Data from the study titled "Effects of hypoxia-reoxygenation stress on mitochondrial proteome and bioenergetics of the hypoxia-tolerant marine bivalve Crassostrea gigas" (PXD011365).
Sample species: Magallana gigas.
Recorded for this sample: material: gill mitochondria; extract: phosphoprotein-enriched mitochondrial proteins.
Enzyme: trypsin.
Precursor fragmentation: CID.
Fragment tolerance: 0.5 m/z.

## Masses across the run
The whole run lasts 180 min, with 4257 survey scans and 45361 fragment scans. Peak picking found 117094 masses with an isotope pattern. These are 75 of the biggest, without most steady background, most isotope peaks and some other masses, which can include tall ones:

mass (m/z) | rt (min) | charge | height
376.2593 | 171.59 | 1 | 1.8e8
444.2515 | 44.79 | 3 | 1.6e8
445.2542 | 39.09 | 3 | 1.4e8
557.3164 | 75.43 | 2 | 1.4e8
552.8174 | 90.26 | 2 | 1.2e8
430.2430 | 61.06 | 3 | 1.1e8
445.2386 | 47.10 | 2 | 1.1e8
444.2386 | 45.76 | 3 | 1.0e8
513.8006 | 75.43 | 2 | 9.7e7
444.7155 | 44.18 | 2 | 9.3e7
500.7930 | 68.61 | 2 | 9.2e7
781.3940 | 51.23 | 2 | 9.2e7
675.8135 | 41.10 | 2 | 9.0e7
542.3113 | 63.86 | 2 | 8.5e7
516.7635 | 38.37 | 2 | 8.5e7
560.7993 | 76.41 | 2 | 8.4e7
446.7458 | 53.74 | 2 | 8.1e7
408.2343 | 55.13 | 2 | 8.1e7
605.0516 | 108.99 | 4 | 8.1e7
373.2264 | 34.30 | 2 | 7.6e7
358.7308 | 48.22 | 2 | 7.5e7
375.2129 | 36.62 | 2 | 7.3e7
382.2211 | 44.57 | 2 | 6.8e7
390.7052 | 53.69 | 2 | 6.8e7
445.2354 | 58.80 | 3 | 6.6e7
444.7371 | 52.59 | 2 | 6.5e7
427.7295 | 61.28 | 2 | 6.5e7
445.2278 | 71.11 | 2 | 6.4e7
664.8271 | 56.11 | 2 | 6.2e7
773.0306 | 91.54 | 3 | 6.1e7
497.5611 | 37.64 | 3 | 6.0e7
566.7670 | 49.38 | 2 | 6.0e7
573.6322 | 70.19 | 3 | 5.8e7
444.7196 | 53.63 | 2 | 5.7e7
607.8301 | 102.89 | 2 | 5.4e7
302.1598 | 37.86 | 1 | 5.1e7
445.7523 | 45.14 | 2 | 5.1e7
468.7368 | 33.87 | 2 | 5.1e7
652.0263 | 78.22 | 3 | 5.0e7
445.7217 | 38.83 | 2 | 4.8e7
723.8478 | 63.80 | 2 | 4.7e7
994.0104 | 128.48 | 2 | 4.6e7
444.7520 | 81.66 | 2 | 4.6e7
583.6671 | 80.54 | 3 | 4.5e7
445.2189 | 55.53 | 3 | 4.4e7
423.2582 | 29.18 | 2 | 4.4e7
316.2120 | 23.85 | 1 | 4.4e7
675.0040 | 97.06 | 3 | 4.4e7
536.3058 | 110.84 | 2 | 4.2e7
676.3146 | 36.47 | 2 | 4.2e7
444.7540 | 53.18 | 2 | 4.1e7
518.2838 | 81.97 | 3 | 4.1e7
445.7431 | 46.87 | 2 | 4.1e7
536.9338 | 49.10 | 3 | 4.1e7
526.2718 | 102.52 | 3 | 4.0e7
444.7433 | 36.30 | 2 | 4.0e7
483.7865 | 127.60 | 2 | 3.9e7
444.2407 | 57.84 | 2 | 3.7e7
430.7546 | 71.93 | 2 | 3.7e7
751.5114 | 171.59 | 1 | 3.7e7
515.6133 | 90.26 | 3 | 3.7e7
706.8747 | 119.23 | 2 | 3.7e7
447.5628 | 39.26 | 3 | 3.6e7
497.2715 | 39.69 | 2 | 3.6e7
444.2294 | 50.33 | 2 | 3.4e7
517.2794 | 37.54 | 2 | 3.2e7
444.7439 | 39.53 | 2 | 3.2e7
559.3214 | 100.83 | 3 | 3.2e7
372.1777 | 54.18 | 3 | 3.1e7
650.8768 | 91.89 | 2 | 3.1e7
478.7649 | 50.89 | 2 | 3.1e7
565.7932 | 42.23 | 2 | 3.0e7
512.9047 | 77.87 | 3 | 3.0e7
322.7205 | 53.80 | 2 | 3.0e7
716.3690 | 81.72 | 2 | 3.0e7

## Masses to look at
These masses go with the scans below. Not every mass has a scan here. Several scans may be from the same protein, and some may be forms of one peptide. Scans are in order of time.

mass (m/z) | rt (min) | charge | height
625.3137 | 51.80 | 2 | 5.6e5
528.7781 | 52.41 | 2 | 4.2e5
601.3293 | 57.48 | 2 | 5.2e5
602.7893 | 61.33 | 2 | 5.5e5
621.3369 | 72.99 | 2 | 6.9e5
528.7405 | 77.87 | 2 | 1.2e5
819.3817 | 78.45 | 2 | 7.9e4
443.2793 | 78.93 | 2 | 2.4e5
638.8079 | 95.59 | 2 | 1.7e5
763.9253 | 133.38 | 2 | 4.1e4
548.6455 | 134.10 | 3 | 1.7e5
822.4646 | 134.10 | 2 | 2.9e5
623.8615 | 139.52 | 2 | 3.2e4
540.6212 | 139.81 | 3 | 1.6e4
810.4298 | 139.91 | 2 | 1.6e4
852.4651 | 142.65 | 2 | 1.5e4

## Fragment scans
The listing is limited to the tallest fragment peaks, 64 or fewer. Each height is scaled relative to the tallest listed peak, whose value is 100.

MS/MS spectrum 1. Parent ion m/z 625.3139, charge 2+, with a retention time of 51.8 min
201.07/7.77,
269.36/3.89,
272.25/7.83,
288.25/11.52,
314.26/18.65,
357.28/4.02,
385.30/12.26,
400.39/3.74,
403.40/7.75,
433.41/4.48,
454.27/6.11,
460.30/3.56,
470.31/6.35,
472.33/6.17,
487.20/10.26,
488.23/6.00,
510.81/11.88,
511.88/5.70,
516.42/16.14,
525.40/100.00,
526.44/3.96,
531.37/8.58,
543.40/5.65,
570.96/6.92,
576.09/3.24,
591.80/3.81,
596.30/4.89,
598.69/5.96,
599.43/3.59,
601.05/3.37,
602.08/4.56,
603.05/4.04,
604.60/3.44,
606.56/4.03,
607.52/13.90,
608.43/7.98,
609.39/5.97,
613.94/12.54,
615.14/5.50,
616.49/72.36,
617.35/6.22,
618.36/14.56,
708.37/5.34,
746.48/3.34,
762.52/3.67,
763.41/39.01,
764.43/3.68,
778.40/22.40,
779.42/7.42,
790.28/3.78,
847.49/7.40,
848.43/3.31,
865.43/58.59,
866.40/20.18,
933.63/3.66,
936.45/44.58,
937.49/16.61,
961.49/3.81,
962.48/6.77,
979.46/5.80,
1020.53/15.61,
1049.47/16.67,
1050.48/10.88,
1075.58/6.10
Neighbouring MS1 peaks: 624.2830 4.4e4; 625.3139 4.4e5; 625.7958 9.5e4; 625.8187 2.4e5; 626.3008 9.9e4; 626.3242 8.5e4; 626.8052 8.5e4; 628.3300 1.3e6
Identified fragments: 525.40 y9++, 616.49 parent-H2O++, 865.43 y7+, 936.45 y8+, 778.40 y6+, 866.40 y7+ M+1, 314.26 b3+, 1049.47 y9+, 937.49 y8+ M+1, 516.42 y9-H2O++, 618.36 y5+, 385.30 b4+, 288.25 y2+, 1050.48 y9+ M+1, 531.37 y4+, 201.07 b2+, 403.40 y3+, 779.42 y6+ M+1, 962.48 b9+, 472.33 b5+, 454.27 b5-H2O+, 1075.58 b10+, 357.28 a4+
Candidate sequences:
  SIIASC(+57.02)SQDLR - near certain
Protein: Protein SEC13 homolog (CGI_10012685, K1R2G9, Magallana gigas)

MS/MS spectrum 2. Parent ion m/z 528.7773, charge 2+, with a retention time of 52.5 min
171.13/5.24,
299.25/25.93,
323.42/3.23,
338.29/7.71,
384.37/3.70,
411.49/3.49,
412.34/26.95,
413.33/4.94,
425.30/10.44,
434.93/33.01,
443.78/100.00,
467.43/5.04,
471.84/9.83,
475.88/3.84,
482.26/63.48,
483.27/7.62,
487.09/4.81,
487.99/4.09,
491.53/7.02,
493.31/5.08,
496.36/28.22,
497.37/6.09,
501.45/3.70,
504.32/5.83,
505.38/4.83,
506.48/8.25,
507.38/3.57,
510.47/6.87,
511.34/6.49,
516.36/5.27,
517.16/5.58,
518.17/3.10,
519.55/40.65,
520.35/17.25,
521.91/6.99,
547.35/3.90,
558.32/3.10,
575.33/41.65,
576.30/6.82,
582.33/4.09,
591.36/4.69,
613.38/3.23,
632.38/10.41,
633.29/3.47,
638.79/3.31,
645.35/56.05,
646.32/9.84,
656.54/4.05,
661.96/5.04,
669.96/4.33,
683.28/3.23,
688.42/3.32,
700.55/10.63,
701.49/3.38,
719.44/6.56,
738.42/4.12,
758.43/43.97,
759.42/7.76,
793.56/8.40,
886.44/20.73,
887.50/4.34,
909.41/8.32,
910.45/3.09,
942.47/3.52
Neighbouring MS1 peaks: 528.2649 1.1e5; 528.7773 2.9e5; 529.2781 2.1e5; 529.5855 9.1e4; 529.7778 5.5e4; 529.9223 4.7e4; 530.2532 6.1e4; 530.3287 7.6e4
Identified fragments: 443.78 y7++, 482.26 y4+, 645.35 y5+, 758.43 y6+, 575.33 b5+, 519.55 parent-H2O++, 434.93 y7-H2O++, 412.34 b4+, 299.25 b3+, 886.44 y7+, 425.30 y3+, 632.38 b6+, 646.32 y5+ M+1, 759.42 y6+ M+1, 338.29 y2+, 483.27 y4+ M+1, 576.30 b5+ M+1, 719.44 b7+, 171.13 b2+, 493.31 y8++, 413.33 b4+ M+1, 887.50 y7+ M+1, 547.35 a5+, 633.29 b6+ M+1, 558.32 b5-NH3+
Candidate sequences:
  AVQLYGSYR - near certain
Protein: long-chain-fatty-acid--CoA ligase (A0A8W8IL50, Magallana gigas)

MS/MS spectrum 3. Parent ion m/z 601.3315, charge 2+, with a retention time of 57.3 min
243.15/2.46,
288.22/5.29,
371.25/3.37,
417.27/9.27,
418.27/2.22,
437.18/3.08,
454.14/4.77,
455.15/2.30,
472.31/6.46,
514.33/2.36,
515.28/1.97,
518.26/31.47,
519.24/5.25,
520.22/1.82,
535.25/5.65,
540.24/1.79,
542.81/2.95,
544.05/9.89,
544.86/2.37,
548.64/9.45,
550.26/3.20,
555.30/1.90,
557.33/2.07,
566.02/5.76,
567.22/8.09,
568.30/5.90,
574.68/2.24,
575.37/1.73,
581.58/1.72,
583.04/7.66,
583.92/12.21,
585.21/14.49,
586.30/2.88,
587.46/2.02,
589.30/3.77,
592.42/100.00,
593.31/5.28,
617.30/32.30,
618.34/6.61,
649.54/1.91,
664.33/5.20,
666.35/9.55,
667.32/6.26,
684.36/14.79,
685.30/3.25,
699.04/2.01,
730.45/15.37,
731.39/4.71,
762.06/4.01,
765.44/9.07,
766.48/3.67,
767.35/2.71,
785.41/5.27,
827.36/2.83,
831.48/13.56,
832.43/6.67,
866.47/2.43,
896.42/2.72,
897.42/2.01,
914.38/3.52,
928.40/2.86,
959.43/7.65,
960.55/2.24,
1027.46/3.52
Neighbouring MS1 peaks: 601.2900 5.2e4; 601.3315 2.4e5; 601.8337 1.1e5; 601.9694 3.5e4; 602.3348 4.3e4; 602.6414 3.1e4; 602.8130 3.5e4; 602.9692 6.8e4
Identified fragments: 592.42 parent-H2O++, 617.30 y5+, 518.26 y4+, 730.45 y6+, 684.36 b7+, 585.21 b6+, 831.48 y7+, 666.35 b7-H2O+, 417.27 y3+, 567.22 b6-H2O+, 832.43 y7+ M+1, 618.34 y5+ M+1, 472.31 b5+, 288.22 y2+, 785.41 b8+, 519.24 y4+ M+1, 454.14 b5-H2O+, 731.39 y6+ M+1, 914.38 b9+, 1027.46 b10+, 371.25 b4+, 685.30 b7+ M+1, 586.30 b6+ M+1, 896.42 b9-H2O+, 243.15 b3+, 418.27 y3+ M+1, 557.33 a6+
Candidate sequences:
  GGQQTLVTELR - near certain
Protein: Protein SEC13 homolog (CGI_10012685, K1R2G9, Magallana gigas)

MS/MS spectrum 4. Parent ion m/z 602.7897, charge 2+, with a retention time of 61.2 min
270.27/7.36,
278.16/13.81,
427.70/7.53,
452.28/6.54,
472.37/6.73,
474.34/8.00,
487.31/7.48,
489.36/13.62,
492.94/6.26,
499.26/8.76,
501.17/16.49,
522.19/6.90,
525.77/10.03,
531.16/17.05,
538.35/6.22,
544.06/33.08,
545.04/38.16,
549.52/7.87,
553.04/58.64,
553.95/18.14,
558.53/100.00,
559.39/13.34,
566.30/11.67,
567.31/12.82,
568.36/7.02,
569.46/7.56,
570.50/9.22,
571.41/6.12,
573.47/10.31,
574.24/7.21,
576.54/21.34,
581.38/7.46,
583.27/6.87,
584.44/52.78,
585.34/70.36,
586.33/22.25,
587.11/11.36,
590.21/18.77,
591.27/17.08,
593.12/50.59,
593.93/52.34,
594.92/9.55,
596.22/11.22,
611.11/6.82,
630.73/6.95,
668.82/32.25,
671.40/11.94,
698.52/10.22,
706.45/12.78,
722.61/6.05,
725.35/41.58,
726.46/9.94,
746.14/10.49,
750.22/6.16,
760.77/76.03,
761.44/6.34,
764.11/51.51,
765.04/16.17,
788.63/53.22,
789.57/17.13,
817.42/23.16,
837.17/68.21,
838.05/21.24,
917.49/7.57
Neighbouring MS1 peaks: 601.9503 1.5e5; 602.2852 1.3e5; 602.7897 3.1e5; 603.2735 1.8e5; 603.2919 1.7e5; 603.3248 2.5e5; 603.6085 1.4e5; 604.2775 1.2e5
Identified fragments: none made
Candidate sequences: none found

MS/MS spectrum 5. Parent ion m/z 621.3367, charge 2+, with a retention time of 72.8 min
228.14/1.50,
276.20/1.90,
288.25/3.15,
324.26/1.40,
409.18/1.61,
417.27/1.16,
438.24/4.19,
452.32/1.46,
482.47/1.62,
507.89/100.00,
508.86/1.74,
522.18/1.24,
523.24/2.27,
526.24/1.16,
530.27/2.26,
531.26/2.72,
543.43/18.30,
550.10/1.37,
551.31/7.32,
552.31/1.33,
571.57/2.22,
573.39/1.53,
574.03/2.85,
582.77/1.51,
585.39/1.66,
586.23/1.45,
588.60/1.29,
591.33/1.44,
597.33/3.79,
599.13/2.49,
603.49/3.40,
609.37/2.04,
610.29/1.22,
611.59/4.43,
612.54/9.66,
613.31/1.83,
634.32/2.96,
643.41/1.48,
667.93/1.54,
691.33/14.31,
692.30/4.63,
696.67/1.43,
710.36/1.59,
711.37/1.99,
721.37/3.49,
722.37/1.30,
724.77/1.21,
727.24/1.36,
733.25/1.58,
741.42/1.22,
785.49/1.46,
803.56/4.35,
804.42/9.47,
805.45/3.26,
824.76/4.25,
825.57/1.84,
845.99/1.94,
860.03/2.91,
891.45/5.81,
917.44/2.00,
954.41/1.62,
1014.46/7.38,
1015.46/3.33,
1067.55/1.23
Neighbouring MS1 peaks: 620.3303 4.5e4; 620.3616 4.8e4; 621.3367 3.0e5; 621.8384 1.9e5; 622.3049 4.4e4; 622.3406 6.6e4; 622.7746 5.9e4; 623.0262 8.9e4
Identified fragments: 507.89 y8++, 543.43 y9++, 691.33 y5+, 612.54 parent-H2O++, 804.42 y6+, 1014.46 y8+, 551.31 b6+, 692.30 y5+ M+1, 438.24 b5+, 1015.46 y8+ M+1, 805.45 y6+ M+1, 288.25 y2+, 531.26 y4+, 523.24 a6+, 917.44 y7+, 552.31 b6+ M+1
Candidate sequences:
  VGAPLIC(+57.02)NELR - near certain
Protein: long-chain-fatty-acid--CoA ligase (A0A8W8IL50, Magallana gigas)

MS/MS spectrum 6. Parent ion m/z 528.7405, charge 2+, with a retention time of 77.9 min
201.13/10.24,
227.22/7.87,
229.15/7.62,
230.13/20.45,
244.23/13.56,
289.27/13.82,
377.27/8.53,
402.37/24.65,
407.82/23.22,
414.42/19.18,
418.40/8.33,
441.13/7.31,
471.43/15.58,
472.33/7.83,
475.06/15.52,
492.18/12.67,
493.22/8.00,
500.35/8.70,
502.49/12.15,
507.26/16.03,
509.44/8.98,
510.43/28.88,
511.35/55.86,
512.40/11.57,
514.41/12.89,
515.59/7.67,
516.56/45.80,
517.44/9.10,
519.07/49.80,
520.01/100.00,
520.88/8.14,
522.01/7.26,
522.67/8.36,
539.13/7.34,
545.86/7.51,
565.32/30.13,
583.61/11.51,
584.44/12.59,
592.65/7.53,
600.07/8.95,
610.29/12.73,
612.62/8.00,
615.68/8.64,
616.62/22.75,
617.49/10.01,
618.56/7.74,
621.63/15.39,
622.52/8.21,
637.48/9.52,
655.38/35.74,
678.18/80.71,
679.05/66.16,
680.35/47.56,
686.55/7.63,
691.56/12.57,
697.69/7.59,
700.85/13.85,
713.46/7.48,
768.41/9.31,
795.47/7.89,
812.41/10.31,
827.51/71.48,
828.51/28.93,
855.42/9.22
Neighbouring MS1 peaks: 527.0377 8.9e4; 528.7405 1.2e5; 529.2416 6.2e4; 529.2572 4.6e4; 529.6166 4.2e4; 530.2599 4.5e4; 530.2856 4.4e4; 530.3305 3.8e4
Identified fragments: 520.01 parent-H2O++, 827.51 y6+, 680.35 y5+, 655.38 b5+, 565.32 y4+, 828.51 y6+ M+1, 402.37 y3+, 230.13 b2+, 414.42 y6++, 471.43 y7++, 289.27 y2+, 492.18 b4+, 768.41 b6+, 377.27 b3+
Candidate sequences:
  DNFDYLNR - near certain
Protein: Translation initiation factor eIF2B subunit epsilon (CGI_10004132, K1PI86, Magallana gigas)

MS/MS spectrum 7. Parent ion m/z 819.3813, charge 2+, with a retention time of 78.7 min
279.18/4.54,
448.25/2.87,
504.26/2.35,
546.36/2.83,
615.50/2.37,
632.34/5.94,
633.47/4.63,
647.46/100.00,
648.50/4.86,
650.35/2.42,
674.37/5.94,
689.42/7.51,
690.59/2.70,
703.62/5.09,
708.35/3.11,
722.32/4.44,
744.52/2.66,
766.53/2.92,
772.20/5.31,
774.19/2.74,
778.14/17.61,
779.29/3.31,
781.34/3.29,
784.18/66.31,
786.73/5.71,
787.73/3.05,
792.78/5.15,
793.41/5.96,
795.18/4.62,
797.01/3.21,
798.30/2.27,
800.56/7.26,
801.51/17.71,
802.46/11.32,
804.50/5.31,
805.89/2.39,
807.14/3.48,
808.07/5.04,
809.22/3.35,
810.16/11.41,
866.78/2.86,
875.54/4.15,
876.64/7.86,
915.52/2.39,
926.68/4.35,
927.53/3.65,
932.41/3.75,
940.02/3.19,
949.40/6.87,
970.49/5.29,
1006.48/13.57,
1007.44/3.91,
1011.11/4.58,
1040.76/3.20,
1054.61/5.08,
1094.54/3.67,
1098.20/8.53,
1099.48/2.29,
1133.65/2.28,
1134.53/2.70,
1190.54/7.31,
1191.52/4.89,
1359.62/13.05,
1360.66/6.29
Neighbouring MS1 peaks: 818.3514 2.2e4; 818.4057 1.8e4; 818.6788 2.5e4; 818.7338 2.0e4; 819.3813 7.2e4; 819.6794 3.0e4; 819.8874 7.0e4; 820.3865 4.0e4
Identified fragments: 1006.48 y10+ or b10+, 1359.62 b14+, 810.16 parent-H2O++, 689.42 y7+, 1190.54 y12+, 949.40 b9+, 1360.66 b14+ M+1, 1191.52 b12+, 279.18 y2+, 932.41 b9-NH3+, 448.25 b4+, 690.59 y7+ M+1, 1134.53 b11+, 504.26 y5+
Candidate sequences:
  VANYPSPGYGQGPAPY - very likely
Protein: Cysteine and tyrosine-rich protein 1 (A0A8W8HYN1, Magallana gigas)

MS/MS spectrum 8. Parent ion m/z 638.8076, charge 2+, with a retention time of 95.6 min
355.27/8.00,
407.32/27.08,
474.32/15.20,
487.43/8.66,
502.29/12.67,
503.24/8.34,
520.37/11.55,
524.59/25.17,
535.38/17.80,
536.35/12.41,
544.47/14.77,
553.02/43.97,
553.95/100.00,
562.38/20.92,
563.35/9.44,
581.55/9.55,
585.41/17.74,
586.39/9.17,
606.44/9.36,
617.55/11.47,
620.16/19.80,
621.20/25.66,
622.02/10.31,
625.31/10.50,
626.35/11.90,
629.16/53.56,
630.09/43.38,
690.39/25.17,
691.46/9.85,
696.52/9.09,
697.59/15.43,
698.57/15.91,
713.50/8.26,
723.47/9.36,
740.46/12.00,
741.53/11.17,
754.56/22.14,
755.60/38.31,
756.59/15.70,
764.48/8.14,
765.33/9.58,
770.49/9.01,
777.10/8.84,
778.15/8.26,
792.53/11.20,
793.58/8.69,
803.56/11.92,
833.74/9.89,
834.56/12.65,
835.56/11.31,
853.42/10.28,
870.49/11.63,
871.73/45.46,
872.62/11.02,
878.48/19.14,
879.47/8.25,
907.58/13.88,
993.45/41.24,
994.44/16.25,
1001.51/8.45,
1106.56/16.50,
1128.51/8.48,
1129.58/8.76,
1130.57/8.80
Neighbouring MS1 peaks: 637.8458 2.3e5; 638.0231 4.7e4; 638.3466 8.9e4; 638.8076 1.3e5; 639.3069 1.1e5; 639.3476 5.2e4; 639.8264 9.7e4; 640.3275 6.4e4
Identified fragments: 553.95 y9++, 993.45 y8+, 407.32 y3+, 878.48 y7+, 1106.56 y9+, 994.44 y8+ M+1, 502.29 y4-H2O+, 740.46 b7-NH3+, 870.49 b8+, 520.37 y4+, 625.31 b6-NH3+, 853.42 b8-NH3+, 1130.57 b10+, 1001.51 b9+, 879.47 y7+ M+1, 764.48 y6+
Candidate sequences:
  GLLDNEDIMEK - near certain
Protein: Translation initiation factor eIF2B subunit epsilon (CGI_10004132, K1PI86, Magallana gigas)

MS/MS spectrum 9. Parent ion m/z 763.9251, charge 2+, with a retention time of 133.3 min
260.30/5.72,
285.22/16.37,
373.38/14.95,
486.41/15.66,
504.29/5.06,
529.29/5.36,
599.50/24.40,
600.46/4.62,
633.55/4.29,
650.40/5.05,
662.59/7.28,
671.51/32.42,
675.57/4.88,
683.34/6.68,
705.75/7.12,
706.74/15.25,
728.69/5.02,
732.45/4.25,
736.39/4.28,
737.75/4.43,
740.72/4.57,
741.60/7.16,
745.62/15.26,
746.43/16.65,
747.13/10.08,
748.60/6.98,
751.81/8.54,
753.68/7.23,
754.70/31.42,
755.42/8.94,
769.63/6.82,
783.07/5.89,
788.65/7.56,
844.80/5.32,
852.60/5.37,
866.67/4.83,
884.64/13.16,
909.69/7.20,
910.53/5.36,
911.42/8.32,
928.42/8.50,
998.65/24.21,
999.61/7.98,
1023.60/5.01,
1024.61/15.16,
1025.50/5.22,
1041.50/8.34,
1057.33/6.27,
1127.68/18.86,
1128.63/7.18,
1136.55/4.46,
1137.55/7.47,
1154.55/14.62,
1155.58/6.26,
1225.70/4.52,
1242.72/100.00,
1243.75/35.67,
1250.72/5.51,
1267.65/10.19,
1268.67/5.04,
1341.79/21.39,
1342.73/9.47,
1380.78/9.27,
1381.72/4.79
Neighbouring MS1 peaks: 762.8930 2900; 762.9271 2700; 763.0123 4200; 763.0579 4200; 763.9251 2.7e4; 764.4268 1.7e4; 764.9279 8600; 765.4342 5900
Identified fragments: 1242.72 y11+, 1243.75 y11+ M+1, 671.51 y12++, 754.70 parent-H2O++, 599.50 y5+, 998.65 y9+, 1341.79 y12+, 1127.68 y10+, 285.22 b3+, 486.41 y4+, 373.38 y3+, 1154.55 b11+, 884.64 y8+, 1267.65 b12+, 1342.73 y12+ M+1, 1380.78 b13+, 928.42 b9+, 1041.50 b10+, 911.42 b9-NH3+, 999.61 y9+ M+1, 1137.55 b11-NH3+, 1128.63 y10+ M+1, 769.63 y7+, 1155.58 b11+ M+1, 260.30 y2+, 1250.72 b12-NH3+, 529.29 b5+, 1268.67 b12+ M+1, 1023.60 b10-H2O+, 866.67 y8-H2O+, 1381.72 b13+ M+1, 600.46 y5+ M+1, 1225.70 y11-NH3+, 1136.55 b11-H2O+
Candidate sequences:
  NAVDENDGILLLLK - near certain
Protein: Rap1 GTPase-GDP dissociation stimulator 1-B (A0A8W8HZ63, Magallana gigas)

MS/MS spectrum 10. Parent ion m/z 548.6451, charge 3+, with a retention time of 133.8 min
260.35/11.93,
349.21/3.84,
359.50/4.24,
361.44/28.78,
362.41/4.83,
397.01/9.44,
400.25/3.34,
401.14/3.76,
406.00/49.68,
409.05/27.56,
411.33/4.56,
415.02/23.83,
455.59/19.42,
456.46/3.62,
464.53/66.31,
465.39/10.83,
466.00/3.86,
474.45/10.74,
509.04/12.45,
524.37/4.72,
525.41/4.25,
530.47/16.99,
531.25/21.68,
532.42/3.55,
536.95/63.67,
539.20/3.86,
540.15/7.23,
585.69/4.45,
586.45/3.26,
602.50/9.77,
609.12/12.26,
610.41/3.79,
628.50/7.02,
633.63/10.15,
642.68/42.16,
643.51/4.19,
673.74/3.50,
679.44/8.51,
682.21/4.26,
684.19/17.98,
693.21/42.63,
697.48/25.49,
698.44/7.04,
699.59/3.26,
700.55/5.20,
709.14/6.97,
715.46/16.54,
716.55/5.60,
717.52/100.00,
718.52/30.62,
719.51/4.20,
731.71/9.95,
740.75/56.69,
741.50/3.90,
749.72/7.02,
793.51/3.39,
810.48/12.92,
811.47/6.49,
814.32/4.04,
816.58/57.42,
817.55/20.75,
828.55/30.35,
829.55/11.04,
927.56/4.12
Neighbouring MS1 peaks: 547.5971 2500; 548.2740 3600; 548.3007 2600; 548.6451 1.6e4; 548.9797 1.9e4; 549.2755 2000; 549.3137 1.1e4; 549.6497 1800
Identified fragments: 717.52 y6+, 464.53 b9++, 816.58 y7+, 740.75 b14-H2O++, 406.00 b8-H2O++, 693.21 b13++, 642.68 b12++, 718.52 y6+ M+1, 828.55 b8+, 361.44 y3+, 409.05 y7++, 697.48 b7-H2O+, 415.02 b8++, 817.55 y7+ M+1, 455.59 b9-H2O++, 684.19 b13-H2O++, 715.46 b7+, 810.48 b8-H2O+, 509.04 y9++, 609.12 y11++, 260.35 y2+, 829.55 b8+ M+1, 474.45 y4+, 633.63 b12-H2O++, 602.50 y5+, 628.50 b6+, 709.14 y13++, 716.55 b7+ M+1, 362.41 y3+ M+1, 524.37 b5-NH3+, 411.33 b4-NH3+, 927.56 b9+, 610.41 b6-H2O+
Candidate sequences:
  QVAELSSLVDQLTIK - near certain
Protein: Paramyosin (A0A8W8KVL6, Magallana gigas)

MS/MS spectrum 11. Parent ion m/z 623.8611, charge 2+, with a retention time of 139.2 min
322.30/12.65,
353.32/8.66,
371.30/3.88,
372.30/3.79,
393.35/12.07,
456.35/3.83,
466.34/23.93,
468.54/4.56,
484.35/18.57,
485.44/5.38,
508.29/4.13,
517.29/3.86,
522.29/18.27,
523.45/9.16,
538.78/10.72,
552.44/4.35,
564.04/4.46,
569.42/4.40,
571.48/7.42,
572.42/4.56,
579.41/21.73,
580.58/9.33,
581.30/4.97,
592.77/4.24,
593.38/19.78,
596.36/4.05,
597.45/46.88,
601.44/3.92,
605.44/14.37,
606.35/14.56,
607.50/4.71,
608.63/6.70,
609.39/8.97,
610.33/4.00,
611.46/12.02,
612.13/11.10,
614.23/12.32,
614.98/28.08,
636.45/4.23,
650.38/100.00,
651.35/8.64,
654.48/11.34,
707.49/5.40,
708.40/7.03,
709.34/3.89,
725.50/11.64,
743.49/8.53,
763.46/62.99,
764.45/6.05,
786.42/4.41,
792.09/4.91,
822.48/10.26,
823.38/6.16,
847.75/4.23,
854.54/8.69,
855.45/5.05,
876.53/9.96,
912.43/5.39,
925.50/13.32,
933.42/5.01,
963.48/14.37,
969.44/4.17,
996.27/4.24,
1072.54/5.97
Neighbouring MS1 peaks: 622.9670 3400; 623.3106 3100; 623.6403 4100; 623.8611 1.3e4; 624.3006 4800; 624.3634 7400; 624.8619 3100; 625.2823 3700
Identified fragments: 650.38 y6+, 763.46 y7+, 597.45 b6+, 614.98 parent-H2O++, 466.34 b5-H2O+, 579.41 b6-H2O+, 593.38 y5+, 484.35 b5+, 522.29 y4+, 963.48 y9+, 925.50 b10+, 322.30 y2+, 393.35 y3+, 725.50 b8+, 654.48 b7+, 538.78 y10++, 876.53 y8+, 580.58 b6-H2O+ M+1, 854.54 b9+, 353.32 b4-H2O+, 651.35 y6+ M+1, 764.45 y7+ M+1, 1072.54 b11+, 707.49 b8-H2O+, 485.44 b5+ M+1, 855.45 b9+ M+1, 569.42 a6+, 636.45 b7-H2O+, 371.30 b4+, 456.35 a5+
Candidate sequences:
  GLLSLIGAEAFR - near certain
Protein: von Willebrand factor A domain-containing protein 7 (A0A8W8N557, Magallana gigas)

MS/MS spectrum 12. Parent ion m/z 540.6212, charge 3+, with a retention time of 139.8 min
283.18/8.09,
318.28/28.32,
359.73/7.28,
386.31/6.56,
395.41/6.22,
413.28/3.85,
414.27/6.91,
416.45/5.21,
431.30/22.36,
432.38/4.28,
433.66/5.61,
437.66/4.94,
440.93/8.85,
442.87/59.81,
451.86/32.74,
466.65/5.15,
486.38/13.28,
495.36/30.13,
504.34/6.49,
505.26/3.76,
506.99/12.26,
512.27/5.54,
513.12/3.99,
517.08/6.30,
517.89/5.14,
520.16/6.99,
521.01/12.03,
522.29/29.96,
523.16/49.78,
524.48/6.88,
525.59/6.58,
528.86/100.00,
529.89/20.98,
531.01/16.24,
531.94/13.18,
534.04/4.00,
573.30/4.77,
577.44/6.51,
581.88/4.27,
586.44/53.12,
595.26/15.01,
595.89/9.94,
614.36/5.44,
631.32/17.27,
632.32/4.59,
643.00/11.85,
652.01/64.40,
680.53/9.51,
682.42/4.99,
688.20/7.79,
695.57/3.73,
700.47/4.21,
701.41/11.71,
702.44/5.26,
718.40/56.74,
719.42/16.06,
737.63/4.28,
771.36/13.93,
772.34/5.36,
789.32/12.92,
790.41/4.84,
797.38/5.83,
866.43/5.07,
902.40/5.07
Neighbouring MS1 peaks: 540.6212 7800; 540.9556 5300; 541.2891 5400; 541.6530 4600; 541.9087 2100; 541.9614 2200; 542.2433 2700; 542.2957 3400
Identified fragments: 652.01 b12++, 442.87 b8-H2O++, 718.40 y7+, 586.44 b11-H2O++, 451.86 b8++, 495.36 b9++, 522.29 y10-H2O++, 318.28 y3+, 431.30 y4+, 631.32 y6+, 719.42 y7+ M+1, 595.26 b11++, 771.36 b7-H2O+, 486.38 b9-H2O++, 789.32 b7+, 643.00 b12-H2O++, 701.41 y7-NH3+, 680.53 b13++, 688.20 b6+, 359.73 y7++, 614.36 y6-NH3+, 702.44 y7-NH3+ M+1, 902.40 b8+, 790.41 b7+ M+1, 632.32 y6+ M+1, 432.38 y4+ M+1, 581.88 y11++, 413.28 y4-H2O+
Candidate sequences:
  QSELTETISSLLGNK - near certain
Protein: Rap1 GTPase-GDP dissociation stimulator 1-B (A0A8W8HZ63, Magallana gigas)

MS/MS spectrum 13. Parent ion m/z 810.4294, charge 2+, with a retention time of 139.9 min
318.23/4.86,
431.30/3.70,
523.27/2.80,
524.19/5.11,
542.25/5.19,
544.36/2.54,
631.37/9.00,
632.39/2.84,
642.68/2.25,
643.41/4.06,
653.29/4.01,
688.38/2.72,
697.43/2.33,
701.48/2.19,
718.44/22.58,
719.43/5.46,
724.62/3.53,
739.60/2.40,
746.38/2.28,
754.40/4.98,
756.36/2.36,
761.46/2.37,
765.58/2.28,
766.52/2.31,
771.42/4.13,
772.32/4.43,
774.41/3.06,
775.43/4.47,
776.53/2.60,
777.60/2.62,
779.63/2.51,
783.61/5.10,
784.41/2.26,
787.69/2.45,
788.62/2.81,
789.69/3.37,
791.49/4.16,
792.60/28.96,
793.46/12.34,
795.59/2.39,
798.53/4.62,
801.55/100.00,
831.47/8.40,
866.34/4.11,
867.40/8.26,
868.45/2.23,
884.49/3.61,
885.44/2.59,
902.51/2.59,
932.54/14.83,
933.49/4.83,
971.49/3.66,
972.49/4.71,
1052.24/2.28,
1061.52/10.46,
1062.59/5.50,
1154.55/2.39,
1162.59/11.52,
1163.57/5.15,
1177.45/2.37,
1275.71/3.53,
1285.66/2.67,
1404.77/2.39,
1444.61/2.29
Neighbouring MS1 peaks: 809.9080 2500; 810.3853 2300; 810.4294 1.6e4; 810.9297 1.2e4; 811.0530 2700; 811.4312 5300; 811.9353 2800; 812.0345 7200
The same neutral mass as scan 12, at another charge and at about the same time. Recurring here: that scan's b6+, b8+, y3+, y4+, y6+ and y7+.
Identified fragments: 801.55 parent-H2O++, 718.44 y7+, 932.54 y9+, 1162.59 y11+, 1061.52 y10+, 631.37 y6+, 831.47 y8+, 1062.59 y10+ M+1, 719.43 y7+ M+1, 542.25 b5-NH3+, 1163.57 y11+ M+1, 318.23 y3+, 933.49 y9+ M+1, 972.49 b9-NH3+, 772.32 b7-NH3+, 771.42 b7-H2O+, 431.30 y4+, 971.49 b9-H2O+, 884.49 b8-H2O+, 1275.71 y12+, 632.39 y6+ M+1, 688.38 b6+, 1285.66 b12-NH3+, 902.51 b8+, 544.36 y5+, 1404.77 y13+, 746.38 y14++
Candidate sequences:
  QSELTETISSLLGNK - near certain
Protein: Rap1 GTPase-GDP dissociation stimulator 1-B (A0A8W8HZ63, Magallana gigas)

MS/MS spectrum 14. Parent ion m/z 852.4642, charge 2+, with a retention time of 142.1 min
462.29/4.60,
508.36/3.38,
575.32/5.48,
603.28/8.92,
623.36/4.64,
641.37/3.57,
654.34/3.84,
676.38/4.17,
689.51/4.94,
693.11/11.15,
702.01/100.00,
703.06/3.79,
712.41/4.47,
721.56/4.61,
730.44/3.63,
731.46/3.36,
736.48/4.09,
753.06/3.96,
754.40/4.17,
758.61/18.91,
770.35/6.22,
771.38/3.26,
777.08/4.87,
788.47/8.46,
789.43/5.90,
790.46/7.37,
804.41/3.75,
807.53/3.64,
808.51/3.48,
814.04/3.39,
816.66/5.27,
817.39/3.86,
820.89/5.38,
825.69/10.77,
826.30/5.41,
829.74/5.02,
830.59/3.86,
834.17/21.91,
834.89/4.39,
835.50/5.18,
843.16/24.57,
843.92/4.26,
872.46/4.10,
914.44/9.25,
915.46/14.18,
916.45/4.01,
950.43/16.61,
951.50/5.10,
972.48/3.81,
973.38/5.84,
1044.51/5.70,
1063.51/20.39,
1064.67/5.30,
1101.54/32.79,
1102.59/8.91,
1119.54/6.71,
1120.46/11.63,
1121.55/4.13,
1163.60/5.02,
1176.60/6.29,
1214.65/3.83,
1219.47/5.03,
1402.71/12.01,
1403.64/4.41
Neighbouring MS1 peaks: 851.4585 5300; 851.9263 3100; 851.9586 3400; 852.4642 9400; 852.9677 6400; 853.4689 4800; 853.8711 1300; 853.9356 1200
Identified fragments: 702.01 y12++, 1101.54 a10+, 1063.51 y9+, 758.61 y13++, 950.43 y8+, 1402.71 y12+, 693.11 y12-H2O++, 914.44 b8+, 790.46 y7+, 1176.60 y10+, 575.32 y5+, 1064.67 y9+ M+1, 951.50 y8+ M+1, 623.36 b6-H2O+, 462.29 y4+, 1403.64 y12+ M+1, 676.38 y6+, 754.40 b7+, 641.37 b6+
Candidate sequences:
  STLPEILC(+57.02)NTLTLTK - near certain
Protein: Rap1 GTPase-GDP dissociation stimulator 1-B (A0A8W8HZ63, Magallana gigas)

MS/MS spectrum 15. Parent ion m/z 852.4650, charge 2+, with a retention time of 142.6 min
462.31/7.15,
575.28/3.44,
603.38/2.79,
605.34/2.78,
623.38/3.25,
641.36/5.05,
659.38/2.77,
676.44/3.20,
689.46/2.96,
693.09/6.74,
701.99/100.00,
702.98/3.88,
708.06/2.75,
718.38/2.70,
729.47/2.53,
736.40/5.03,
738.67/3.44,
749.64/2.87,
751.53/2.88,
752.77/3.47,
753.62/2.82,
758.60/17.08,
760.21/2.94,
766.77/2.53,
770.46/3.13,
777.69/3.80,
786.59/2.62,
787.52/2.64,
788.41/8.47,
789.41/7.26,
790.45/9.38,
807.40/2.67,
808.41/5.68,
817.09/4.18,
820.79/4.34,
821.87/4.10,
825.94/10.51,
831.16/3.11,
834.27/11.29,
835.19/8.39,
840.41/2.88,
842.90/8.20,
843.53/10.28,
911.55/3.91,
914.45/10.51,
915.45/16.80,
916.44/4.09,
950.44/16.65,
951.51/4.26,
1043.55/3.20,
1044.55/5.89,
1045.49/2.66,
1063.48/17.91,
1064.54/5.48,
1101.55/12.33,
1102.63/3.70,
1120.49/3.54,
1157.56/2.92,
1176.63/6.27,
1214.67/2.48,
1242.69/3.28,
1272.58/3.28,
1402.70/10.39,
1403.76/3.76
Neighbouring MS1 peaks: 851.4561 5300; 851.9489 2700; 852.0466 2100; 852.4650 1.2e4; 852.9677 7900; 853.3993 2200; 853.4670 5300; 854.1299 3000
The same precursor as scan 14. The peaks in common include that scan's y6+, y7+, y8+, y9+, y10+, y12+, y12++ and y13++.
Identified fragments: 701.99 y12++, 1063.48 y9+, 758.60 y13++, 950.44 y8+, 1101.55 a10+, 914.45 b8+, 1402.70 y12+, 843.53 parent-H2O++, 790.45 y7+, 462.31 y4+, 1176.63 y10+, 1064.54 y9+ M+1, 641.36 b6+, 736.40 b7-H2O+, 951.51 y8+ M+1, 1403.76 y12+ M+1, 575.28 y5+, 1242.69 b11+, 623.38 b6-H2O+, 676.44 y6+, 659.38 y6-NH3+
Candidate sequences:
  STLPEILC(+57.02)NTLTLTK - near certain
Protein: Rap1 GTPase-GDP dissociation stimulator 1-B (A0A8W8HZ63, Magallana gigas)

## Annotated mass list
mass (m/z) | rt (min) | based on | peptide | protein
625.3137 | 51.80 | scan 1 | SIIASC(+57.02)SQDLR | Protein SEC13 homolog (K1R2G9)
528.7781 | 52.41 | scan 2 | AVQLYGSYR | long-chain-fatty-acid--CoA ligase (A0A8W8IL50)
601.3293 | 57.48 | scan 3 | GGQQTLVTELR | Protein SEC13 homolog (K1R2G9)
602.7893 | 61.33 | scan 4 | unlabelled | -
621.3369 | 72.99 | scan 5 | VGAPLIC(+57.02)NELR | long-chain-fatty-acid--CoA ligase (A0A8W8IL50)
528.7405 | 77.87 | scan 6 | DNFDYLNR | Translation initiation factor eIF2B subunit epsilon (K1PI86)
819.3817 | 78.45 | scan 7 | VANYPSPGYGQGPAPY | Cysteine and tyrosine-rich protein 1 (A0A8W8HYN1)
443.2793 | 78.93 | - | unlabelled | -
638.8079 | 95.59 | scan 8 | GLLDNEDIMEK | Translation initiation factor eIF2B subunit epsilon (K1PI86)
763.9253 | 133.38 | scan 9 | NAVDENDGILLLLK | Rap1 GTPase-GDP dissociation stimulator 1-B (A0A8W8HZ63)
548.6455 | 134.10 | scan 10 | QVAELSSLVDQLTIK | Paramyosin (A0A8W8KVL6)
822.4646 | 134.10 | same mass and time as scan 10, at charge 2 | QVAELSSLVDQLTIK | Paramyosin (A0A8W8KVL6)
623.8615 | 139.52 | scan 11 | GLLSLIGAEAFR | von Willebrand factor A domain-containing protein 7 (A0A8W8N557)
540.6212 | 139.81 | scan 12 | QSELTETISSLLGNK | Rap1 GTPase-GDP dissociation stimulator 1-B (A0A8W8HZ63)
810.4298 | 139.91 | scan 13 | QSELTETISSLLGNK | Rap1 GTPase-GDP dissociation stimulator 1-B (A0A8W8HZ63)
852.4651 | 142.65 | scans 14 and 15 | STLPEILC(+57.02)NTLTLTK | Rap1 GTPase-GDP dissociation stimulator 1-B (A0A8W8HZ63)

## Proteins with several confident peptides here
- Scans 1 and 3: 2 peptides of Protein SEC13 homolog (CGI_10012685, K1R2G9, Magallana gigas). These scans cover residues 762-772 and 944-954 of its 1030 residues.
- Scans 2 and 5: 2 peptides of long-chain-fatty-acid--CoA ligase (A0A8W8IL50, Magallana gigas). These scans cover residues 49-57 and 451-461 of its 672 residues.
- Scans 6 and 8: 2 peptides of Translation initiation factor eIF2B subunit epsilon (CGI_10004132, K1PI86, Magallana gigas). These scans cover residues 241-248 and 254-264 of its 681 residues.
- Scans 9, 12, 13, 14 and 15: 3 peptides of Rap1 GTPase-GDP dissociation stimulator 1-B (A0A8W8HZ63, Magallana gigas). These scans cover residues 130-143 and 537-566 of its 675 residues.